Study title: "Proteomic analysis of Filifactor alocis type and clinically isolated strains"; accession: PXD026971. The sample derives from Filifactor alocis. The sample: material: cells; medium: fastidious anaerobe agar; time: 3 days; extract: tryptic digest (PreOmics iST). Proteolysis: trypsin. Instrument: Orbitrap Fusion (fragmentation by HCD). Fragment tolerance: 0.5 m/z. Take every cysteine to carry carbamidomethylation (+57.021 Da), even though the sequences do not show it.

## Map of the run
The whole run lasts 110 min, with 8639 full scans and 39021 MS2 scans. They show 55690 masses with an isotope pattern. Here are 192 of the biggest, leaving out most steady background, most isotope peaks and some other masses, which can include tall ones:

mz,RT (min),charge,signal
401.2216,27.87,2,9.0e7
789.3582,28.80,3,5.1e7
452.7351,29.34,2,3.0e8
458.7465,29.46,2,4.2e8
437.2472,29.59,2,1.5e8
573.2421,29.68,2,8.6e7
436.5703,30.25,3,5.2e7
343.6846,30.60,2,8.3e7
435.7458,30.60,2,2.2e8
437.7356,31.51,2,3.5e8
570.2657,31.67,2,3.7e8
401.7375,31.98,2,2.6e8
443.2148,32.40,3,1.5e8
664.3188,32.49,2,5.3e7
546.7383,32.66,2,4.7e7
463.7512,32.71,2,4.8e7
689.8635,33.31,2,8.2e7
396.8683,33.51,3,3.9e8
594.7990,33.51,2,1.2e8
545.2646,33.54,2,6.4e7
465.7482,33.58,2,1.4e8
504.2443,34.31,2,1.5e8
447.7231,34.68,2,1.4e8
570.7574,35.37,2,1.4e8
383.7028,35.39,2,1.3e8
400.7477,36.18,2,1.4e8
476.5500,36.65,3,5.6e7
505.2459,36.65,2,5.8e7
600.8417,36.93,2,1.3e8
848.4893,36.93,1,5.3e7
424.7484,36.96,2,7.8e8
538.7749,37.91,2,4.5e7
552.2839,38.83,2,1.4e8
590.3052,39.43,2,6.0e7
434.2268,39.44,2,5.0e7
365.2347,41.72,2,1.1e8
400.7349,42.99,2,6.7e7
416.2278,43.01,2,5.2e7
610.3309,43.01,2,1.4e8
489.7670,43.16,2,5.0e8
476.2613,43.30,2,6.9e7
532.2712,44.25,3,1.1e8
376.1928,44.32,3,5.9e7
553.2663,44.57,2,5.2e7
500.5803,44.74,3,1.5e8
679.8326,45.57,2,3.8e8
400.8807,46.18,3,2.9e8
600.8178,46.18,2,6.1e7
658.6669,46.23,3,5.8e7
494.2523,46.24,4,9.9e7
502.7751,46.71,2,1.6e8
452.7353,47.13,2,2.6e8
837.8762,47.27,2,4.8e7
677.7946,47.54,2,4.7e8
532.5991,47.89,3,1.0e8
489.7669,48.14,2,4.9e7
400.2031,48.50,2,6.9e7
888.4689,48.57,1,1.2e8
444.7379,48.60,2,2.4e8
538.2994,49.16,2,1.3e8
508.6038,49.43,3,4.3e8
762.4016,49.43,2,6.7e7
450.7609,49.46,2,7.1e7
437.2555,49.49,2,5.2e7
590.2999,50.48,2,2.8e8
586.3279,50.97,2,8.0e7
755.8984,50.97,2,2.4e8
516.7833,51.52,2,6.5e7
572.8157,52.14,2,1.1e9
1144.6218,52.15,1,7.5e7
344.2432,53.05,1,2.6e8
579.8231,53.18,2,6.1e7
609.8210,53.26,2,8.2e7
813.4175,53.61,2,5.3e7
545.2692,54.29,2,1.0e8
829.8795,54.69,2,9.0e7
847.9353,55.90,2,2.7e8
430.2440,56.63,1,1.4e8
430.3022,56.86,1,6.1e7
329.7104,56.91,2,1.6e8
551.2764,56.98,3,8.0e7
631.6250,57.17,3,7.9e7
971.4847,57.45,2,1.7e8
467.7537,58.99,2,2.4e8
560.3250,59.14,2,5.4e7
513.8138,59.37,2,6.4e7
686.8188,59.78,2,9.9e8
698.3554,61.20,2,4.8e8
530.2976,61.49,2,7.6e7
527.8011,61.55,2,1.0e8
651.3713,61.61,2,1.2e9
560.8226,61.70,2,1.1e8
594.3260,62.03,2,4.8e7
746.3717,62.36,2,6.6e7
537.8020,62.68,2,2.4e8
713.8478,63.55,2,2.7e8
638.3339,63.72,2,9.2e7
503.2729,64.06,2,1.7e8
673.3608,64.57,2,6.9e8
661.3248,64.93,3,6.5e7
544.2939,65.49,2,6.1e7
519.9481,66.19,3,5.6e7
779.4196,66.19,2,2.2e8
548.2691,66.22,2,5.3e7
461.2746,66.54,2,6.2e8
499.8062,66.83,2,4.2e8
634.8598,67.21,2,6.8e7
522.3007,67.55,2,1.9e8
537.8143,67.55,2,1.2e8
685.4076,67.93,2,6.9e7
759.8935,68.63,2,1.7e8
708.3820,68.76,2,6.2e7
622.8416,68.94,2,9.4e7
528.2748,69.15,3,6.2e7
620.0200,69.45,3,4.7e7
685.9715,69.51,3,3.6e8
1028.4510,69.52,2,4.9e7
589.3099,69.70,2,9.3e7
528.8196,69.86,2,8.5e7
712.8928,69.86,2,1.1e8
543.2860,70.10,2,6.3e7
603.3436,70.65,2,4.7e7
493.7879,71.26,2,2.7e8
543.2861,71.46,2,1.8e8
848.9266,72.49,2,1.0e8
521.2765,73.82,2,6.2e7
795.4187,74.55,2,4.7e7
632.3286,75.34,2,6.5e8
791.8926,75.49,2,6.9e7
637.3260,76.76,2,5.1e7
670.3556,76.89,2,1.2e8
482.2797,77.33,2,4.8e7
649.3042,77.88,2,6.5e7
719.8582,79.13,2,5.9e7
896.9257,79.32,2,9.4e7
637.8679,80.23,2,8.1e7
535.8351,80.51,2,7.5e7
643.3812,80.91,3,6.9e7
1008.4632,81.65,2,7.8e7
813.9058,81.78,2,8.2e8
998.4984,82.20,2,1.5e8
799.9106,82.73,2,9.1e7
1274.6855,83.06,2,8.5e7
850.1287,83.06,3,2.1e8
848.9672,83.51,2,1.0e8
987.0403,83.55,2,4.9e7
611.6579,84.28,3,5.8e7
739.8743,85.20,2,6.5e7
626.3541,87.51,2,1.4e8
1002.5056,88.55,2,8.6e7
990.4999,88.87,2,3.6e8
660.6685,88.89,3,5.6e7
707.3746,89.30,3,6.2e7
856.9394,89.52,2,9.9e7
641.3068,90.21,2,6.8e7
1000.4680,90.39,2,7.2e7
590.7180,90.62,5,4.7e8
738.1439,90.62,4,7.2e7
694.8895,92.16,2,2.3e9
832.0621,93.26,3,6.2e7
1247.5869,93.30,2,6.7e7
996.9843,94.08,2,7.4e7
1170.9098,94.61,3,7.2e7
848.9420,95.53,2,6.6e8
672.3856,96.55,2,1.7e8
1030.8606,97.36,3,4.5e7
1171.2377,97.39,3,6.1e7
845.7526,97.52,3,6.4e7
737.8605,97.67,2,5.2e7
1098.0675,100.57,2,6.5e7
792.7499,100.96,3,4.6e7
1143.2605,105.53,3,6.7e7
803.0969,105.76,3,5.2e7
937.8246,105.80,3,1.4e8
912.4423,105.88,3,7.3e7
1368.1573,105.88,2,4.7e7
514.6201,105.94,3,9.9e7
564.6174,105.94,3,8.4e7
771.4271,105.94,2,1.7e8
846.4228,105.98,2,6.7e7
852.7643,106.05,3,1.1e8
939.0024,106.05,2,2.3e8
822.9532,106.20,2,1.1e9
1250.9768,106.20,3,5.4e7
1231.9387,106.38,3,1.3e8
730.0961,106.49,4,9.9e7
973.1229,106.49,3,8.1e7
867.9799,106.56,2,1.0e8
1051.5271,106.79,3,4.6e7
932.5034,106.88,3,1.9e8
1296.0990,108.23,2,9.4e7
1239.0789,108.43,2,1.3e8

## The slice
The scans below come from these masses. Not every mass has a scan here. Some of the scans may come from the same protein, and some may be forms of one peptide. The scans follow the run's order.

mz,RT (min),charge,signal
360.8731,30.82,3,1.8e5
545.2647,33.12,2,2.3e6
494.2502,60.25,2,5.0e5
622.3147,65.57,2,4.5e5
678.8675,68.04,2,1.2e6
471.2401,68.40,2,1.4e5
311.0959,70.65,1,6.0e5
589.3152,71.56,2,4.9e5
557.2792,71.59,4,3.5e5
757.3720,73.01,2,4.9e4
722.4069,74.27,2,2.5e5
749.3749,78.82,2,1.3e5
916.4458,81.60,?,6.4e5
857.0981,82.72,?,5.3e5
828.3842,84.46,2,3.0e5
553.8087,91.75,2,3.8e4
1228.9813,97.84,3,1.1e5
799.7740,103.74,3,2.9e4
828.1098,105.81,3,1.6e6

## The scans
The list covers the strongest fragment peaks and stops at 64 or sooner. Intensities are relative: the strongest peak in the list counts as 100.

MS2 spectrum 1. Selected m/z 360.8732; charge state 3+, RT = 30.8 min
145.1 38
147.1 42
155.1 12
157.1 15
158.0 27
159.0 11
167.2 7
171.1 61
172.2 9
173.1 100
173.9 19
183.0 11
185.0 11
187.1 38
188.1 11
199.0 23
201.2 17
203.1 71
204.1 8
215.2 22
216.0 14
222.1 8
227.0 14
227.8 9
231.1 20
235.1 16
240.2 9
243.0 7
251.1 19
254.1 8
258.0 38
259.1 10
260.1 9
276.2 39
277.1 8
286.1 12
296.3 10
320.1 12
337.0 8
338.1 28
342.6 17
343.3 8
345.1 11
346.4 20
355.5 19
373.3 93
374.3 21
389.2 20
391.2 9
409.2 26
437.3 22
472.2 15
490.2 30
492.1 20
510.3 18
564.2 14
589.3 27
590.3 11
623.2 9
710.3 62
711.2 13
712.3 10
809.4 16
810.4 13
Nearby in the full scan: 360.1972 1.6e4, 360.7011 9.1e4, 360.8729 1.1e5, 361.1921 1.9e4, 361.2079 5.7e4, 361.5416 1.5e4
Peptide: ATVVSLHPEK (prob. 0.99)
Peaks accounted for: 145.1 -> a2, 147.1 -> y1, 155.1 -> b2-H2O, 173.1 -> b2, 187.1 -> y3(2+), 254.1 -> b3-H2O, 276.2 -> y2, 286.1 -> b6(2+), 373.3 -> y3, 374.3 -> y3 M+1, 510.3 -> y4, 710.3 -> y6, 711.2 -> y6 M+1, 809.4 -> y7

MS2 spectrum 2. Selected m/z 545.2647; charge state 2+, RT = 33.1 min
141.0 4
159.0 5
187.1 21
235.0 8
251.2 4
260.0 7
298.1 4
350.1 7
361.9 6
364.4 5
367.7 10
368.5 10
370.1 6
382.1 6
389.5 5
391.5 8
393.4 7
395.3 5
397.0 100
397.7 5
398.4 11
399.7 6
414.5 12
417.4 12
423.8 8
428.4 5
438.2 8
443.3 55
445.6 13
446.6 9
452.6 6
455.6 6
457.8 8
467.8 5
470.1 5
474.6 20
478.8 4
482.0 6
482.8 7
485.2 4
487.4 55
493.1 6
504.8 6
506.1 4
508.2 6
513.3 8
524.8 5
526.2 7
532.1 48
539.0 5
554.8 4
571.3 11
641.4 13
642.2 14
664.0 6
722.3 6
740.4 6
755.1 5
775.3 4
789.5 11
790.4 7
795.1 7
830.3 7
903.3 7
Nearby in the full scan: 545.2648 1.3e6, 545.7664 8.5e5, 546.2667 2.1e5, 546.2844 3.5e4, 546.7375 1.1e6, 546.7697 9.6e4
Peptide: not identified

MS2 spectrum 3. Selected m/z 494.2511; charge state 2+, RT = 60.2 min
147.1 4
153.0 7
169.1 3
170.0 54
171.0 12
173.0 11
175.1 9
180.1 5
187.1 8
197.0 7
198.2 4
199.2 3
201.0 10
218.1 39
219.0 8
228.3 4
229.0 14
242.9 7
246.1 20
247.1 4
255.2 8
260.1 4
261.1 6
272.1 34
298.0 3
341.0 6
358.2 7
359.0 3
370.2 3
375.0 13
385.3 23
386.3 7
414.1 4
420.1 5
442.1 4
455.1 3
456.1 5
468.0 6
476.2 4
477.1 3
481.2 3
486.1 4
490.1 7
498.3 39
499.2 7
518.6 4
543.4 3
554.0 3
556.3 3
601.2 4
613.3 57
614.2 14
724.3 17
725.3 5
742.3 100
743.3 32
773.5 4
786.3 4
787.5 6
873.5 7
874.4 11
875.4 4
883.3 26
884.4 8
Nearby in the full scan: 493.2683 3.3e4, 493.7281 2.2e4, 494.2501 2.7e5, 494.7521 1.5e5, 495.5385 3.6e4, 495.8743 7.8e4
Peptide: NMEDIIPR (prob. 0.99)
Peaks accounted for: 175.1 -> y1, 218.1 -> a2, 229.0 -> b2-NH3, 246.1 -> b2, 255.2 -> y2-NH3, 272.1 -> y2, 358.2 -> b3-NH3, 375.0 -> b3, 385.3 -> y3, 386.3 -> y3 M+1, 481.2 -> y4-NH3, 490.1 -> b4, 498.3 -> y4, 499.2 -> y4 M+1, 613.3 -> y5, 614.2 -> y5 M+1, 724.3 -> y6-H2O, 742.3 -> y6, 743.3 -> y6 M+1

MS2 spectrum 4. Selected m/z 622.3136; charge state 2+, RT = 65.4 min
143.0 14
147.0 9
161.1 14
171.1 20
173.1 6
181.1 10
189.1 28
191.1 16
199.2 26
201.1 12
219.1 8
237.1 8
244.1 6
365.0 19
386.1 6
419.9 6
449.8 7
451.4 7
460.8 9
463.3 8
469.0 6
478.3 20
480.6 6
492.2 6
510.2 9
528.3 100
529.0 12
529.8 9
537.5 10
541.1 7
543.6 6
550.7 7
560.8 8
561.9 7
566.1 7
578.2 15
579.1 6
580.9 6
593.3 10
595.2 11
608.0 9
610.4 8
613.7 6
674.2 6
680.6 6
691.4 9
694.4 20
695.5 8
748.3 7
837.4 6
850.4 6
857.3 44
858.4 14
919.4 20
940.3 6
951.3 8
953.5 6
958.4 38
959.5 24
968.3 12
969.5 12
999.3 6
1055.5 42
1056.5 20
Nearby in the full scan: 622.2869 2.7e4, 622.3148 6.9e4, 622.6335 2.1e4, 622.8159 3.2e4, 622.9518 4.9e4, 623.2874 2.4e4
Peptide: STPTYTDIFAK (prob. 0.99)
Peaks accounted for: 147.0 -> y1, 161.1 -> a2, 171.1 -> b2-H2O, 189.1 -> b2, 201.1 -> y2-NH3, 478.3 -> y4, 528.3 -> y9(2+), 593.3 -> y5, 694.4 -> y6, 695.5 -> y6 M+1, 748.3 -> b7-H2O, 857.3 -> y7, 858.4 -> y7 M+1, 958.4 -> y8, 959.5 -> y8 M+1, 1055.5 -> y9, 1056.5 -> y9 M+1

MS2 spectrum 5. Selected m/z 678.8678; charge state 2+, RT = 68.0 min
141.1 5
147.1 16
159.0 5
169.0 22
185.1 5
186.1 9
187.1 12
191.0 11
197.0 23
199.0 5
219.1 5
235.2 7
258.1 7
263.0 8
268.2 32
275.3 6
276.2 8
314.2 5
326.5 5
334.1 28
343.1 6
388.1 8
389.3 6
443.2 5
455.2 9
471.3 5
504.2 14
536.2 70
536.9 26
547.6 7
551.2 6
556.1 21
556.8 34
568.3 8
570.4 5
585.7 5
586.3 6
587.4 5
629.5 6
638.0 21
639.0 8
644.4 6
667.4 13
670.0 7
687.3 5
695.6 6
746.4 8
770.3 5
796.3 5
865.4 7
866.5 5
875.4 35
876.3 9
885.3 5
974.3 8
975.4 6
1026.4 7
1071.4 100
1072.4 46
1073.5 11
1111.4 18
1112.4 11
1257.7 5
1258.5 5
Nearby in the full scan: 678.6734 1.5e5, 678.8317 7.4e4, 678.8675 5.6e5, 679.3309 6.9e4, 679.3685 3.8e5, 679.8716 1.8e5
Peptide: VSVPVEEIVEEK (prob. 0.99)
Peaks accounted for: 147.1 -> y1, 159.0 -> a2, 169.0 -> b2-H2O, 187.1 -> b2, 268.2 -> b3-H2O, 276.2 -> y2, 388.1 -> y3-NH3, 504.2 -> y4, 536.2 -> y9(2+), 746.4 -> y6, 875.4 -> y7, 876.3 -> y7 M+1, 974.3 -> y8, 975.4 -> y8 M+1, 1071.4 -> y9, 1072.4 -> y9 M+1, 1257.7 -> y11, 1258.5 -> y11 M+1

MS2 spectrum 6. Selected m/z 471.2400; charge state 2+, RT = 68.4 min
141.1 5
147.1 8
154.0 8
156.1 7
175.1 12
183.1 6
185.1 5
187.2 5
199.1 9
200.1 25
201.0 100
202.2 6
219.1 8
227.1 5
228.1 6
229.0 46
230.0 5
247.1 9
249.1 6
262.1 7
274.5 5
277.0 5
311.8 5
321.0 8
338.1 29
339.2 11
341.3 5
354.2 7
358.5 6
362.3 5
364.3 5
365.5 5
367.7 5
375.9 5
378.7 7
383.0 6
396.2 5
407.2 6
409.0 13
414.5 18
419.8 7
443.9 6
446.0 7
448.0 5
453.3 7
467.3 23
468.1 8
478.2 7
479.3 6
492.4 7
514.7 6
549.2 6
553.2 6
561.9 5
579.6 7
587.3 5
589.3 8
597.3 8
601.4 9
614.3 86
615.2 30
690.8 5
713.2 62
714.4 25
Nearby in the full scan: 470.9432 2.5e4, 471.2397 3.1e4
Peptide: DLVFEYR (prob. 0.85); else another sequence or form (prob. 0.15)
Peaks accounted for: 175.1 -> y1, 201.0 -> a2, 229.0 -> b2, 338.1 -> y2, 467.3 -> y3, 468.1 -> y3 M+1, 614.3 -> y4, 615.2 -> y4 M+1, 713.2 -> y5, 714.4 -> y5 M+1

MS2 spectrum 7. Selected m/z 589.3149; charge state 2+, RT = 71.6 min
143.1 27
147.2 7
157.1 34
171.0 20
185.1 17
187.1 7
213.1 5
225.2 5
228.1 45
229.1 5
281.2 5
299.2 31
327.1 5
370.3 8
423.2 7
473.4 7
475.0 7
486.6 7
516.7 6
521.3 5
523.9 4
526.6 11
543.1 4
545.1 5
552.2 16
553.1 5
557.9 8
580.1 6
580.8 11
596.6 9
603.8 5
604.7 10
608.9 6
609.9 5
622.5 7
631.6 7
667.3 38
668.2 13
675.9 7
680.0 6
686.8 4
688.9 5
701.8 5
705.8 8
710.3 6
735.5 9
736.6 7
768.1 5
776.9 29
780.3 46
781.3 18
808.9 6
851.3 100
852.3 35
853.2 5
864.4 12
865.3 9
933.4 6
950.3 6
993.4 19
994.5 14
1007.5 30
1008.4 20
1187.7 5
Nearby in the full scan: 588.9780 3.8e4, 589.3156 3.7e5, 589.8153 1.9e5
Peptide: GLGVALDETFR (prob. 0.99)
Peaks accounted for: 143.1 -> a2, 157.1 -> y1-H2O, 171.0 -> b2, 228.1 -> b3, 299.2 -> a4, 327.1 -> b4, 423.2 -> y3, 552.2 -> y4, 553.1 -> y4 M+1, 667.3 -> y5, 668.2 -> y5 M+1, 780.3 -> y6, 781.3 -> y6 M+1, 851.3 -> y7, 852.3 -> y7 M+1, 933.4 -> y8-NH3, 1007.5 -> y9, 1008.4 -> y9 M+1

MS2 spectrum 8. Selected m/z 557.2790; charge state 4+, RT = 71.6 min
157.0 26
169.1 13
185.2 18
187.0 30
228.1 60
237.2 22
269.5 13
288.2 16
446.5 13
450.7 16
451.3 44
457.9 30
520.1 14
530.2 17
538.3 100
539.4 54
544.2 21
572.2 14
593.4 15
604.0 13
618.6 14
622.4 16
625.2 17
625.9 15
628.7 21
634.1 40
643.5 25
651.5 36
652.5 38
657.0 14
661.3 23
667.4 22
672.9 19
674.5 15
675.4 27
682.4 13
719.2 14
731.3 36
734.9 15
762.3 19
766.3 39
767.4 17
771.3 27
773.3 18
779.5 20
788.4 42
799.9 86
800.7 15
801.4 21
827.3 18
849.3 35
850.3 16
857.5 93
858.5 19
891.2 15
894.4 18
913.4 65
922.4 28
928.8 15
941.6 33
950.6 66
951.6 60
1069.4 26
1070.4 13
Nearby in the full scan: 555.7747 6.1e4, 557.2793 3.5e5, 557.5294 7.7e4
Peptide: GGIVGEDGPTHHGVFDLSYLR (prob. 0.99)
Peaks accounted for: 157.0 -> y1-H2O, 228.1 -> b3, 288.2 -> y2, 451.3 -> y3, 538.3 -> y4, 572.2 -> y15(3+), 604.0 -> y10(2+), 634.1 -> y17(3+), 731.3 -> b15(2+), 766.3 -> y6, 767.4 -> y6 M+1, 771.3 -> y13(2+), 779.5 -> b16-H2O(2+), 788.4 -> b16(2+), 799.9 -> y14(2+), 857.5 -> y15(2+), 913.4 -> y7, 922.4 -> y16(2+), 950.6 -> y17(2+), 1069.4 -> y9, 1070.4 -> y9 M+1

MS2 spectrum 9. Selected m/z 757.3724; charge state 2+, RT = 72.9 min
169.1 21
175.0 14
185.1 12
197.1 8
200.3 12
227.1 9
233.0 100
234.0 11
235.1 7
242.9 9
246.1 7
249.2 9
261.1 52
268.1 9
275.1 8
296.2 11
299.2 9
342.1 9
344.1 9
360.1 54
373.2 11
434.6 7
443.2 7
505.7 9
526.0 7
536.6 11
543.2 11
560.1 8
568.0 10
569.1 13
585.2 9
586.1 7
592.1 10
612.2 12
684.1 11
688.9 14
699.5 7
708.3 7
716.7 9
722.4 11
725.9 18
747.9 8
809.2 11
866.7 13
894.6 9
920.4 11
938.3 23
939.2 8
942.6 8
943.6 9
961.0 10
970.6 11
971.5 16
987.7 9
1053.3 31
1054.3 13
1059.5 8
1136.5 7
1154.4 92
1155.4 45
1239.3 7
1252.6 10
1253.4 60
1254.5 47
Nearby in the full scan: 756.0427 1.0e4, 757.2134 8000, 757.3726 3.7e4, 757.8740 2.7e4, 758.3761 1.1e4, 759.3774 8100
Peptide: M[Oxidation]IVTDESWYVVR (prob. 0.99)
Peaks accounted for: 175.0 -> y1, 233.0 -> a2, 242.9 -> b2-H2O, 261.1 -> b2, 342.1 -> b3-H2O, 360.1 -> b3, 373.2 -> y3, 443.2 -> b4-H2O, 684.1 -> y11(2+), 722.4 -> y5, 938.3 -> y7, 939.2 -> y7 M+1, 1053.3 -> y8, 1054.3 -> y8 M+1, 1136.5 -> y9-H2O, 1154.4 -> y9, 1155.4 -> y9 M+1, 1253.4 -> y10, 1254.5 -> y10 M+1

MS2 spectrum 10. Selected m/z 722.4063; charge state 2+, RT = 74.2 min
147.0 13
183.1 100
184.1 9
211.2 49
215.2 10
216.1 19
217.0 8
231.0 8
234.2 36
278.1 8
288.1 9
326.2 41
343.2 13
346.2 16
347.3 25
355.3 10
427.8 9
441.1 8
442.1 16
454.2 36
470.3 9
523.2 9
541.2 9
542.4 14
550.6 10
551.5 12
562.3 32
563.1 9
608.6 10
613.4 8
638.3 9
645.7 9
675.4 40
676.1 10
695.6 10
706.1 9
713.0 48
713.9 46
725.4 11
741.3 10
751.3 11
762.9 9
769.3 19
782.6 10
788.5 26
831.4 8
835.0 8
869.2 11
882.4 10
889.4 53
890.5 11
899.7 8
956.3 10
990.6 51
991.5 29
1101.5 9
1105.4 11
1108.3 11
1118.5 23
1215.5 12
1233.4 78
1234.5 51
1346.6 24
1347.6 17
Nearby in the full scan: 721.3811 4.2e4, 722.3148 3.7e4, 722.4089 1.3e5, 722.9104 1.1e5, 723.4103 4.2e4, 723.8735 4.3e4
Peptide: PLDQTTLLSQISK (prob. 0.99)
Peaks accounted for: 147.0 -> y1, 183.1 -> a2, 211.2 -> b2, 234.2 -> y2, 326.2 -> b3, 347.3 -> y3, 454.2 -> b4, 562.3 -> y5, 563.1 -> y5 M+1, 638.3 -> b6-H2O, 675.4 -> y6, 713.0 -> precursor-H2O(2+), 751.3 -> b7-H2O, 769.3 -> b7, 788.5 -> y7, 882.4 -> b8, 889.4 -> y8, 890.5 -> y8 M+1, 990.6 -> y9, 991.5 -> y9 M+1, 1118.5 -> y10, 1346.6 -> y12, 1347.6 -> y12 M+1

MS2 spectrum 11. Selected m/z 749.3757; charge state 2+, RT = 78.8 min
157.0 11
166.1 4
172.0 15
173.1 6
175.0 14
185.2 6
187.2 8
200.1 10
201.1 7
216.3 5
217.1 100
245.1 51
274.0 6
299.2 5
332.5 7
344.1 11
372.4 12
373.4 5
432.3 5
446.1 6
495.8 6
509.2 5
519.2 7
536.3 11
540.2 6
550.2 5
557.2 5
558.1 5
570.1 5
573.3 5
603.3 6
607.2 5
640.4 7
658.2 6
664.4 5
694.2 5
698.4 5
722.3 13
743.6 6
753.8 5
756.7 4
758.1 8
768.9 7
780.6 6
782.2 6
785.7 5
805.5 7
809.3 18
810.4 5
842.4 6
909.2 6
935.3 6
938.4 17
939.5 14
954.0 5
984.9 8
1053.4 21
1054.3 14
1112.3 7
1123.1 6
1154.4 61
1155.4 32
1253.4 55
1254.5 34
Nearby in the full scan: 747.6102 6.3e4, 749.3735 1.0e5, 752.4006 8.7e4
Compared with scan 9, the neutral mass is about 15.99 Da lighter. The peaks in common include scan 9's y1, y5, y7, y8, y9 and y10. Shifted by that mass: scan 9's b2 to 245.1, b3 to 344.1.
Peptide: MIVTDESWYVVR (prob. 0.99)
Peaks accounted for: 157.0 -> y1-H2O, 175.0 -> y1, 217.1 -> a2, 245.1 -> b2, 274.0 -> y2, 344.1 -> b3, 519.2 -> y4-NH3, 536.3 -> y4, 722.3 -> y5, 809.3 -> y6, 810.4 -> y6 M+1, 938.4 -> y7, 1053.4 -> y8, 1054.3 -> y8 M+1, 1154.4 -> y9, 1155.4 -> y9 M+1, 1253.4 -> y10, 1254.5 -> y10 M+1

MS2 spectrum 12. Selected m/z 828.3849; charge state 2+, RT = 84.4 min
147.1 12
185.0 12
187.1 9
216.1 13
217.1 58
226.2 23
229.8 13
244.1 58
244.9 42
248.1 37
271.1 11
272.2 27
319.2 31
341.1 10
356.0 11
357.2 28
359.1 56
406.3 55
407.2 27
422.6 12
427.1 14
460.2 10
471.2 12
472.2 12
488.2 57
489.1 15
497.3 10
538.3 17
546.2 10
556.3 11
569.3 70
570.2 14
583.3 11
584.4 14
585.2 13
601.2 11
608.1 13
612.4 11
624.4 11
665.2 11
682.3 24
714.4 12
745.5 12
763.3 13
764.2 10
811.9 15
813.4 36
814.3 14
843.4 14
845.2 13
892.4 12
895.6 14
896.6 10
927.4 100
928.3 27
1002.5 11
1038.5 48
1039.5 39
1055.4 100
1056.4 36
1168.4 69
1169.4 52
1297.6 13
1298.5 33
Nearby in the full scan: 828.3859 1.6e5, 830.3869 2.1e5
Peptide: DENELQNMLYSATK (prob. 0.99)
Peaks accounted for: 147.1 -> y1, 217.1 -> a2, 248.1 -> y2, 319.2 -> y3, 341.1 -> b3-H2O, 359.1 -> b3, 406.3 -> y4, 460.2 -> a4, 471.2 -> b4-NH3, 488.2 -> b4, 489.1 -> b4 M+1, 569.3 -> y5, 570.2 -> y5 M+1, 583.3 -> b5-H2O, 601.2 -> b5, 665.2 -> y6-NH3, 682.3 -> y6, 813.4 -> y7, 814.3 -> y7 M+1, 927.4 -> y8, 928.3 -> y8 M+1, 1038.5 -> y9-NH3, 1039.5 -> y9-NH3 M+1, 1055.4 -> y9, 1056.4 -> y9 M+1, 1168.4 -> y10, 1169.4 -> y10 M+1, 1297.6 -> y11

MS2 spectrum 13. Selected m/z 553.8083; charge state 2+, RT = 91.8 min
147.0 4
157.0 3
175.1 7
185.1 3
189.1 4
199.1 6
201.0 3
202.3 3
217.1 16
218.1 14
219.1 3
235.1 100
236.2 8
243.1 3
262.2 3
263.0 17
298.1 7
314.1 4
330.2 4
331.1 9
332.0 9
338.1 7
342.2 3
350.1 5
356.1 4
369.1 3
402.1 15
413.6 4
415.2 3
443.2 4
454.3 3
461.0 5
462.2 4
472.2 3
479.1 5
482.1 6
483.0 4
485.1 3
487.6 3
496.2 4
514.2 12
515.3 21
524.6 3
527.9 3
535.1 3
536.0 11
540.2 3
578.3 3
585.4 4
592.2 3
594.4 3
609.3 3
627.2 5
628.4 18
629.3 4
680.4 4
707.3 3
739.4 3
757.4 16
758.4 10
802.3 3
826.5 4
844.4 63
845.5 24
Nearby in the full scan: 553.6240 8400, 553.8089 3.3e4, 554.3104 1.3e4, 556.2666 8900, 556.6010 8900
Peptide: DFSEIIALAK (prob. 0.99)
Peaks accounted for: 147.0 -> y1, 201.0 -> y2-NH3, 218.1 -> y2, 235.1 -> a2, 263.0 -> b2, 331.1 -> y3, 350.1 -> b3, 402.1 -> y4, 461.0 -> b4-H2O, 479.1 -> b4, 515.3 -> y5, 592.2 -> b5, 628.4 -> y6, 629.3 -> y6 M+1, 739.4 -> y7-H2O, 757.4 -> y7, 758.4 -> y7 M+1, 826.5 -> y8-H2O, 844.4 -> y8, 845.5 -> y8 M+1

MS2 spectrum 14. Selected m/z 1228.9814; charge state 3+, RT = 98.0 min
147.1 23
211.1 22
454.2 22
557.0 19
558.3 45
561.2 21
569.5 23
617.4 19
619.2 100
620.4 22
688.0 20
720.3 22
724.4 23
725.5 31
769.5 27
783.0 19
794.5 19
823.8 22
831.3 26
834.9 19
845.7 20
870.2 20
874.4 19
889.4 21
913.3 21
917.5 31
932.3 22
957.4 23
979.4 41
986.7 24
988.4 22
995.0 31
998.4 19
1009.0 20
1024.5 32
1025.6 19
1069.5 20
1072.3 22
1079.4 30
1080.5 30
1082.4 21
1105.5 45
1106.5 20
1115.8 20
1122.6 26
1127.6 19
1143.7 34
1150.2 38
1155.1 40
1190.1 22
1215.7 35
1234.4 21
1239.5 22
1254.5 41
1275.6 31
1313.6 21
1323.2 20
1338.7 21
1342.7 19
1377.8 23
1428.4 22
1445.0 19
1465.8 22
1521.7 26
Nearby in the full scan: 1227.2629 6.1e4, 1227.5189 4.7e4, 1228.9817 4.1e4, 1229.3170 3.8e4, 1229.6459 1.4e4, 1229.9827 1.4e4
Peptide: GVTGFVGPNSKPIPLTEQEVINMGLEEEVPVIYK at M+1 (prob. 0.80); else another sequence or form (prob. 0.20)
Peaks accounted for: 147.1 -> y1, 561.2 -> b6, 619.2 -> y5, 620.4 -> y5 M+1, 1082.4 -> b21(2+), 1105.5 -> y9, 1106.5 -> y9 M+1, 1215.7 -> y21(2+), 1254.5 -> b13, 1275.6 -> y11, 1428.4 -> y25(2+)

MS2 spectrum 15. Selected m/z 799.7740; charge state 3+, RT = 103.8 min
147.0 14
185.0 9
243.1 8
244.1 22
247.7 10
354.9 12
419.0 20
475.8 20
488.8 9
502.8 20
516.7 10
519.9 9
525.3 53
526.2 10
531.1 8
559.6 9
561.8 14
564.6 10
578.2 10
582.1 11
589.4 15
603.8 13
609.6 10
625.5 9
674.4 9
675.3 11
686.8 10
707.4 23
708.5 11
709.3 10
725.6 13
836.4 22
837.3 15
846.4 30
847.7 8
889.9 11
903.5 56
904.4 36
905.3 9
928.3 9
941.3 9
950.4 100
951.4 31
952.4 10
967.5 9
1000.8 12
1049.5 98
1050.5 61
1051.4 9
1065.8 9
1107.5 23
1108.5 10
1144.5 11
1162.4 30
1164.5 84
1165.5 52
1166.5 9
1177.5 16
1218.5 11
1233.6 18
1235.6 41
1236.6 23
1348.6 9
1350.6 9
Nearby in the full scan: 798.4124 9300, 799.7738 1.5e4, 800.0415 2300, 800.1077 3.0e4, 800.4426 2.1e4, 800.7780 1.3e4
Peptide: HIITLEENVLAGGFGSAVSELLK (prob. 0.99)
Peaks accounted for: 147.0 -> y1, 243.1 -> y2-NH3, 475.8 -> b8(2+), 525.3 -> b9(2+), 578.2 -> b5, 674.4 -> b13(2+), 675.3 -> y14(2+), 707.4 -> b6, 708.5 -> b6 M+1, 836.4 -> b7, 837.3 -> b7 M+1, 846.4 -> y8, 903.5 -> y9, 904.4 -> y9 M+1, 950.4 -> b8, 951.4 -> b8 M+1, 967.5 -> y19(2+), 1049.5 -> b9, 1050.5 -> y10, 1051.4 -> y10 M+1, 1107.5 -> y11, 1108.5 -> y11 M+1, 1144.5 -> b10-H2O, 1164.5 -> y12, 1165.5 -> y12 M+1, 1233.6 -> b11, 1235.6 -> y13, 1236.6 -> y13 M+1, 1348.6 -> y14

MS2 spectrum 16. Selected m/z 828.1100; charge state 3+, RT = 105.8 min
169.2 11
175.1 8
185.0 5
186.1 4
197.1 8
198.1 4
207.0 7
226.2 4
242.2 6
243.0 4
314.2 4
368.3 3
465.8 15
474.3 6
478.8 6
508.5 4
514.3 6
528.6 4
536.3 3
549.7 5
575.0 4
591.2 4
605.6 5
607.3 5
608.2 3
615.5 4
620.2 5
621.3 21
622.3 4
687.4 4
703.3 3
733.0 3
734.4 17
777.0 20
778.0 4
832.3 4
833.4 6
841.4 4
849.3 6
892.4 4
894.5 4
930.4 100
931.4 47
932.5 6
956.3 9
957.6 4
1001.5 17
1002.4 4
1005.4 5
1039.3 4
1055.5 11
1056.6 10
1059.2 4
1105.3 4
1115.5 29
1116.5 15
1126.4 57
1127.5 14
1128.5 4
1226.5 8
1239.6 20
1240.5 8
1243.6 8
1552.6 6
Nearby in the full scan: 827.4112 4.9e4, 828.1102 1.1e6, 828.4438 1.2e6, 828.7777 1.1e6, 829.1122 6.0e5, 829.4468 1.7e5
Peptide: SFDQIIHDVALQNAPVIFALDR (prob. 0.98)
Peaks accounted for: 175.1 -> y1, 207.0 -> a2, 465.8 -> y8(2+), 474.3 -> y4, 478.8 -> b8(2+), 591.2 -> b5, 620.2 -> b11(2+), 621.3 -> y5, 687.4 -> b6-NH3, 734.4 -> y6, 777.0 -> b14(2+), 833.4 -> y7, 841.4 -> b7, 930.4 -> y8, 956.3 -> b8, 1001.5 -> y9, 1002.4 -> y9 M+1, 1055.5 -> b9, 1115.5 -> y10, 1116.5 -> y10 M+1, 1126.4 -> b10, 1127.5 -> b10 M+1, 1239.6 -> b11, 1240.5 -> b11 M+1, 1243.6 -> y11, 1552.6 -> b14

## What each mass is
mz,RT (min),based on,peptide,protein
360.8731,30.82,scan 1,ATVVSLHPEK,nusG
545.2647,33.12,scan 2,not assigned,-
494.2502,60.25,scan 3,NMEDIIPR,nusG
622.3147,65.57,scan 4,STPTYTDIFAK,dxs
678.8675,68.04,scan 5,VSVPVEEIVEEK,nusG
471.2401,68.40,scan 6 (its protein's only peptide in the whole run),DLVFEYR,"ABC transporter, ATP-binding protein (D6GQC6) (rests on one peptide)"
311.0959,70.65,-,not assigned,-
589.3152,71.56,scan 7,GLGVALDETFR,dxs
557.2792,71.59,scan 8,GGIVGEDGPTHHGVFDLSYLR,dxs
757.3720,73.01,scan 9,M[Oxidation]IVTDESWYVVR,nusG
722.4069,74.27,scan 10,PLDQTTLLSQISK,dxs
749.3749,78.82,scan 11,MIVTDESWYVVR,nusG
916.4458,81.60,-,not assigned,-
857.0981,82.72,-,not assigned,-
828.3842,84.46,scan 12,DENELQNMLYSATK,dxs
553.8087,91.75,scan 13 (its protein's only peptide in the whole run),DFSEIIALAK,hcp (rests on one peptide)
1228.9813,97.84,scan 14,GVTGFVGPNSKPIPLTEQEVINMGLEEEVPVIYK at M+1 (uncertain),"nusG, if the peptide is right"
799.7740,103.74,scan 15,HIITLEENVLAGGFGSAVSELLK,dxs
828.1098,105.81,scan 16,SFDQIIHDVALQNAPVIFALDR,dxs

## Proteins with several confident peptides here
- Scans 1, 3, 5, 9 and 11: 4 peptides of Transcription termination/antitermination protein NusG (nusG, D6GQ81). These scans cover residues 34-53, 73-84 and 142-151 of its 181 residues. Scan 14 may belong here too.
- Scans 4, 7, 8, 10, 12, 15 and 16: 7 peptides of 1-deoxy-D-xylulose-5-phosphate synthase (dxs, D6GQF0). These scans cover residues 312-322, 394-436, 448-461, 475-485, 537-549 and 552-574 of its 623 residues.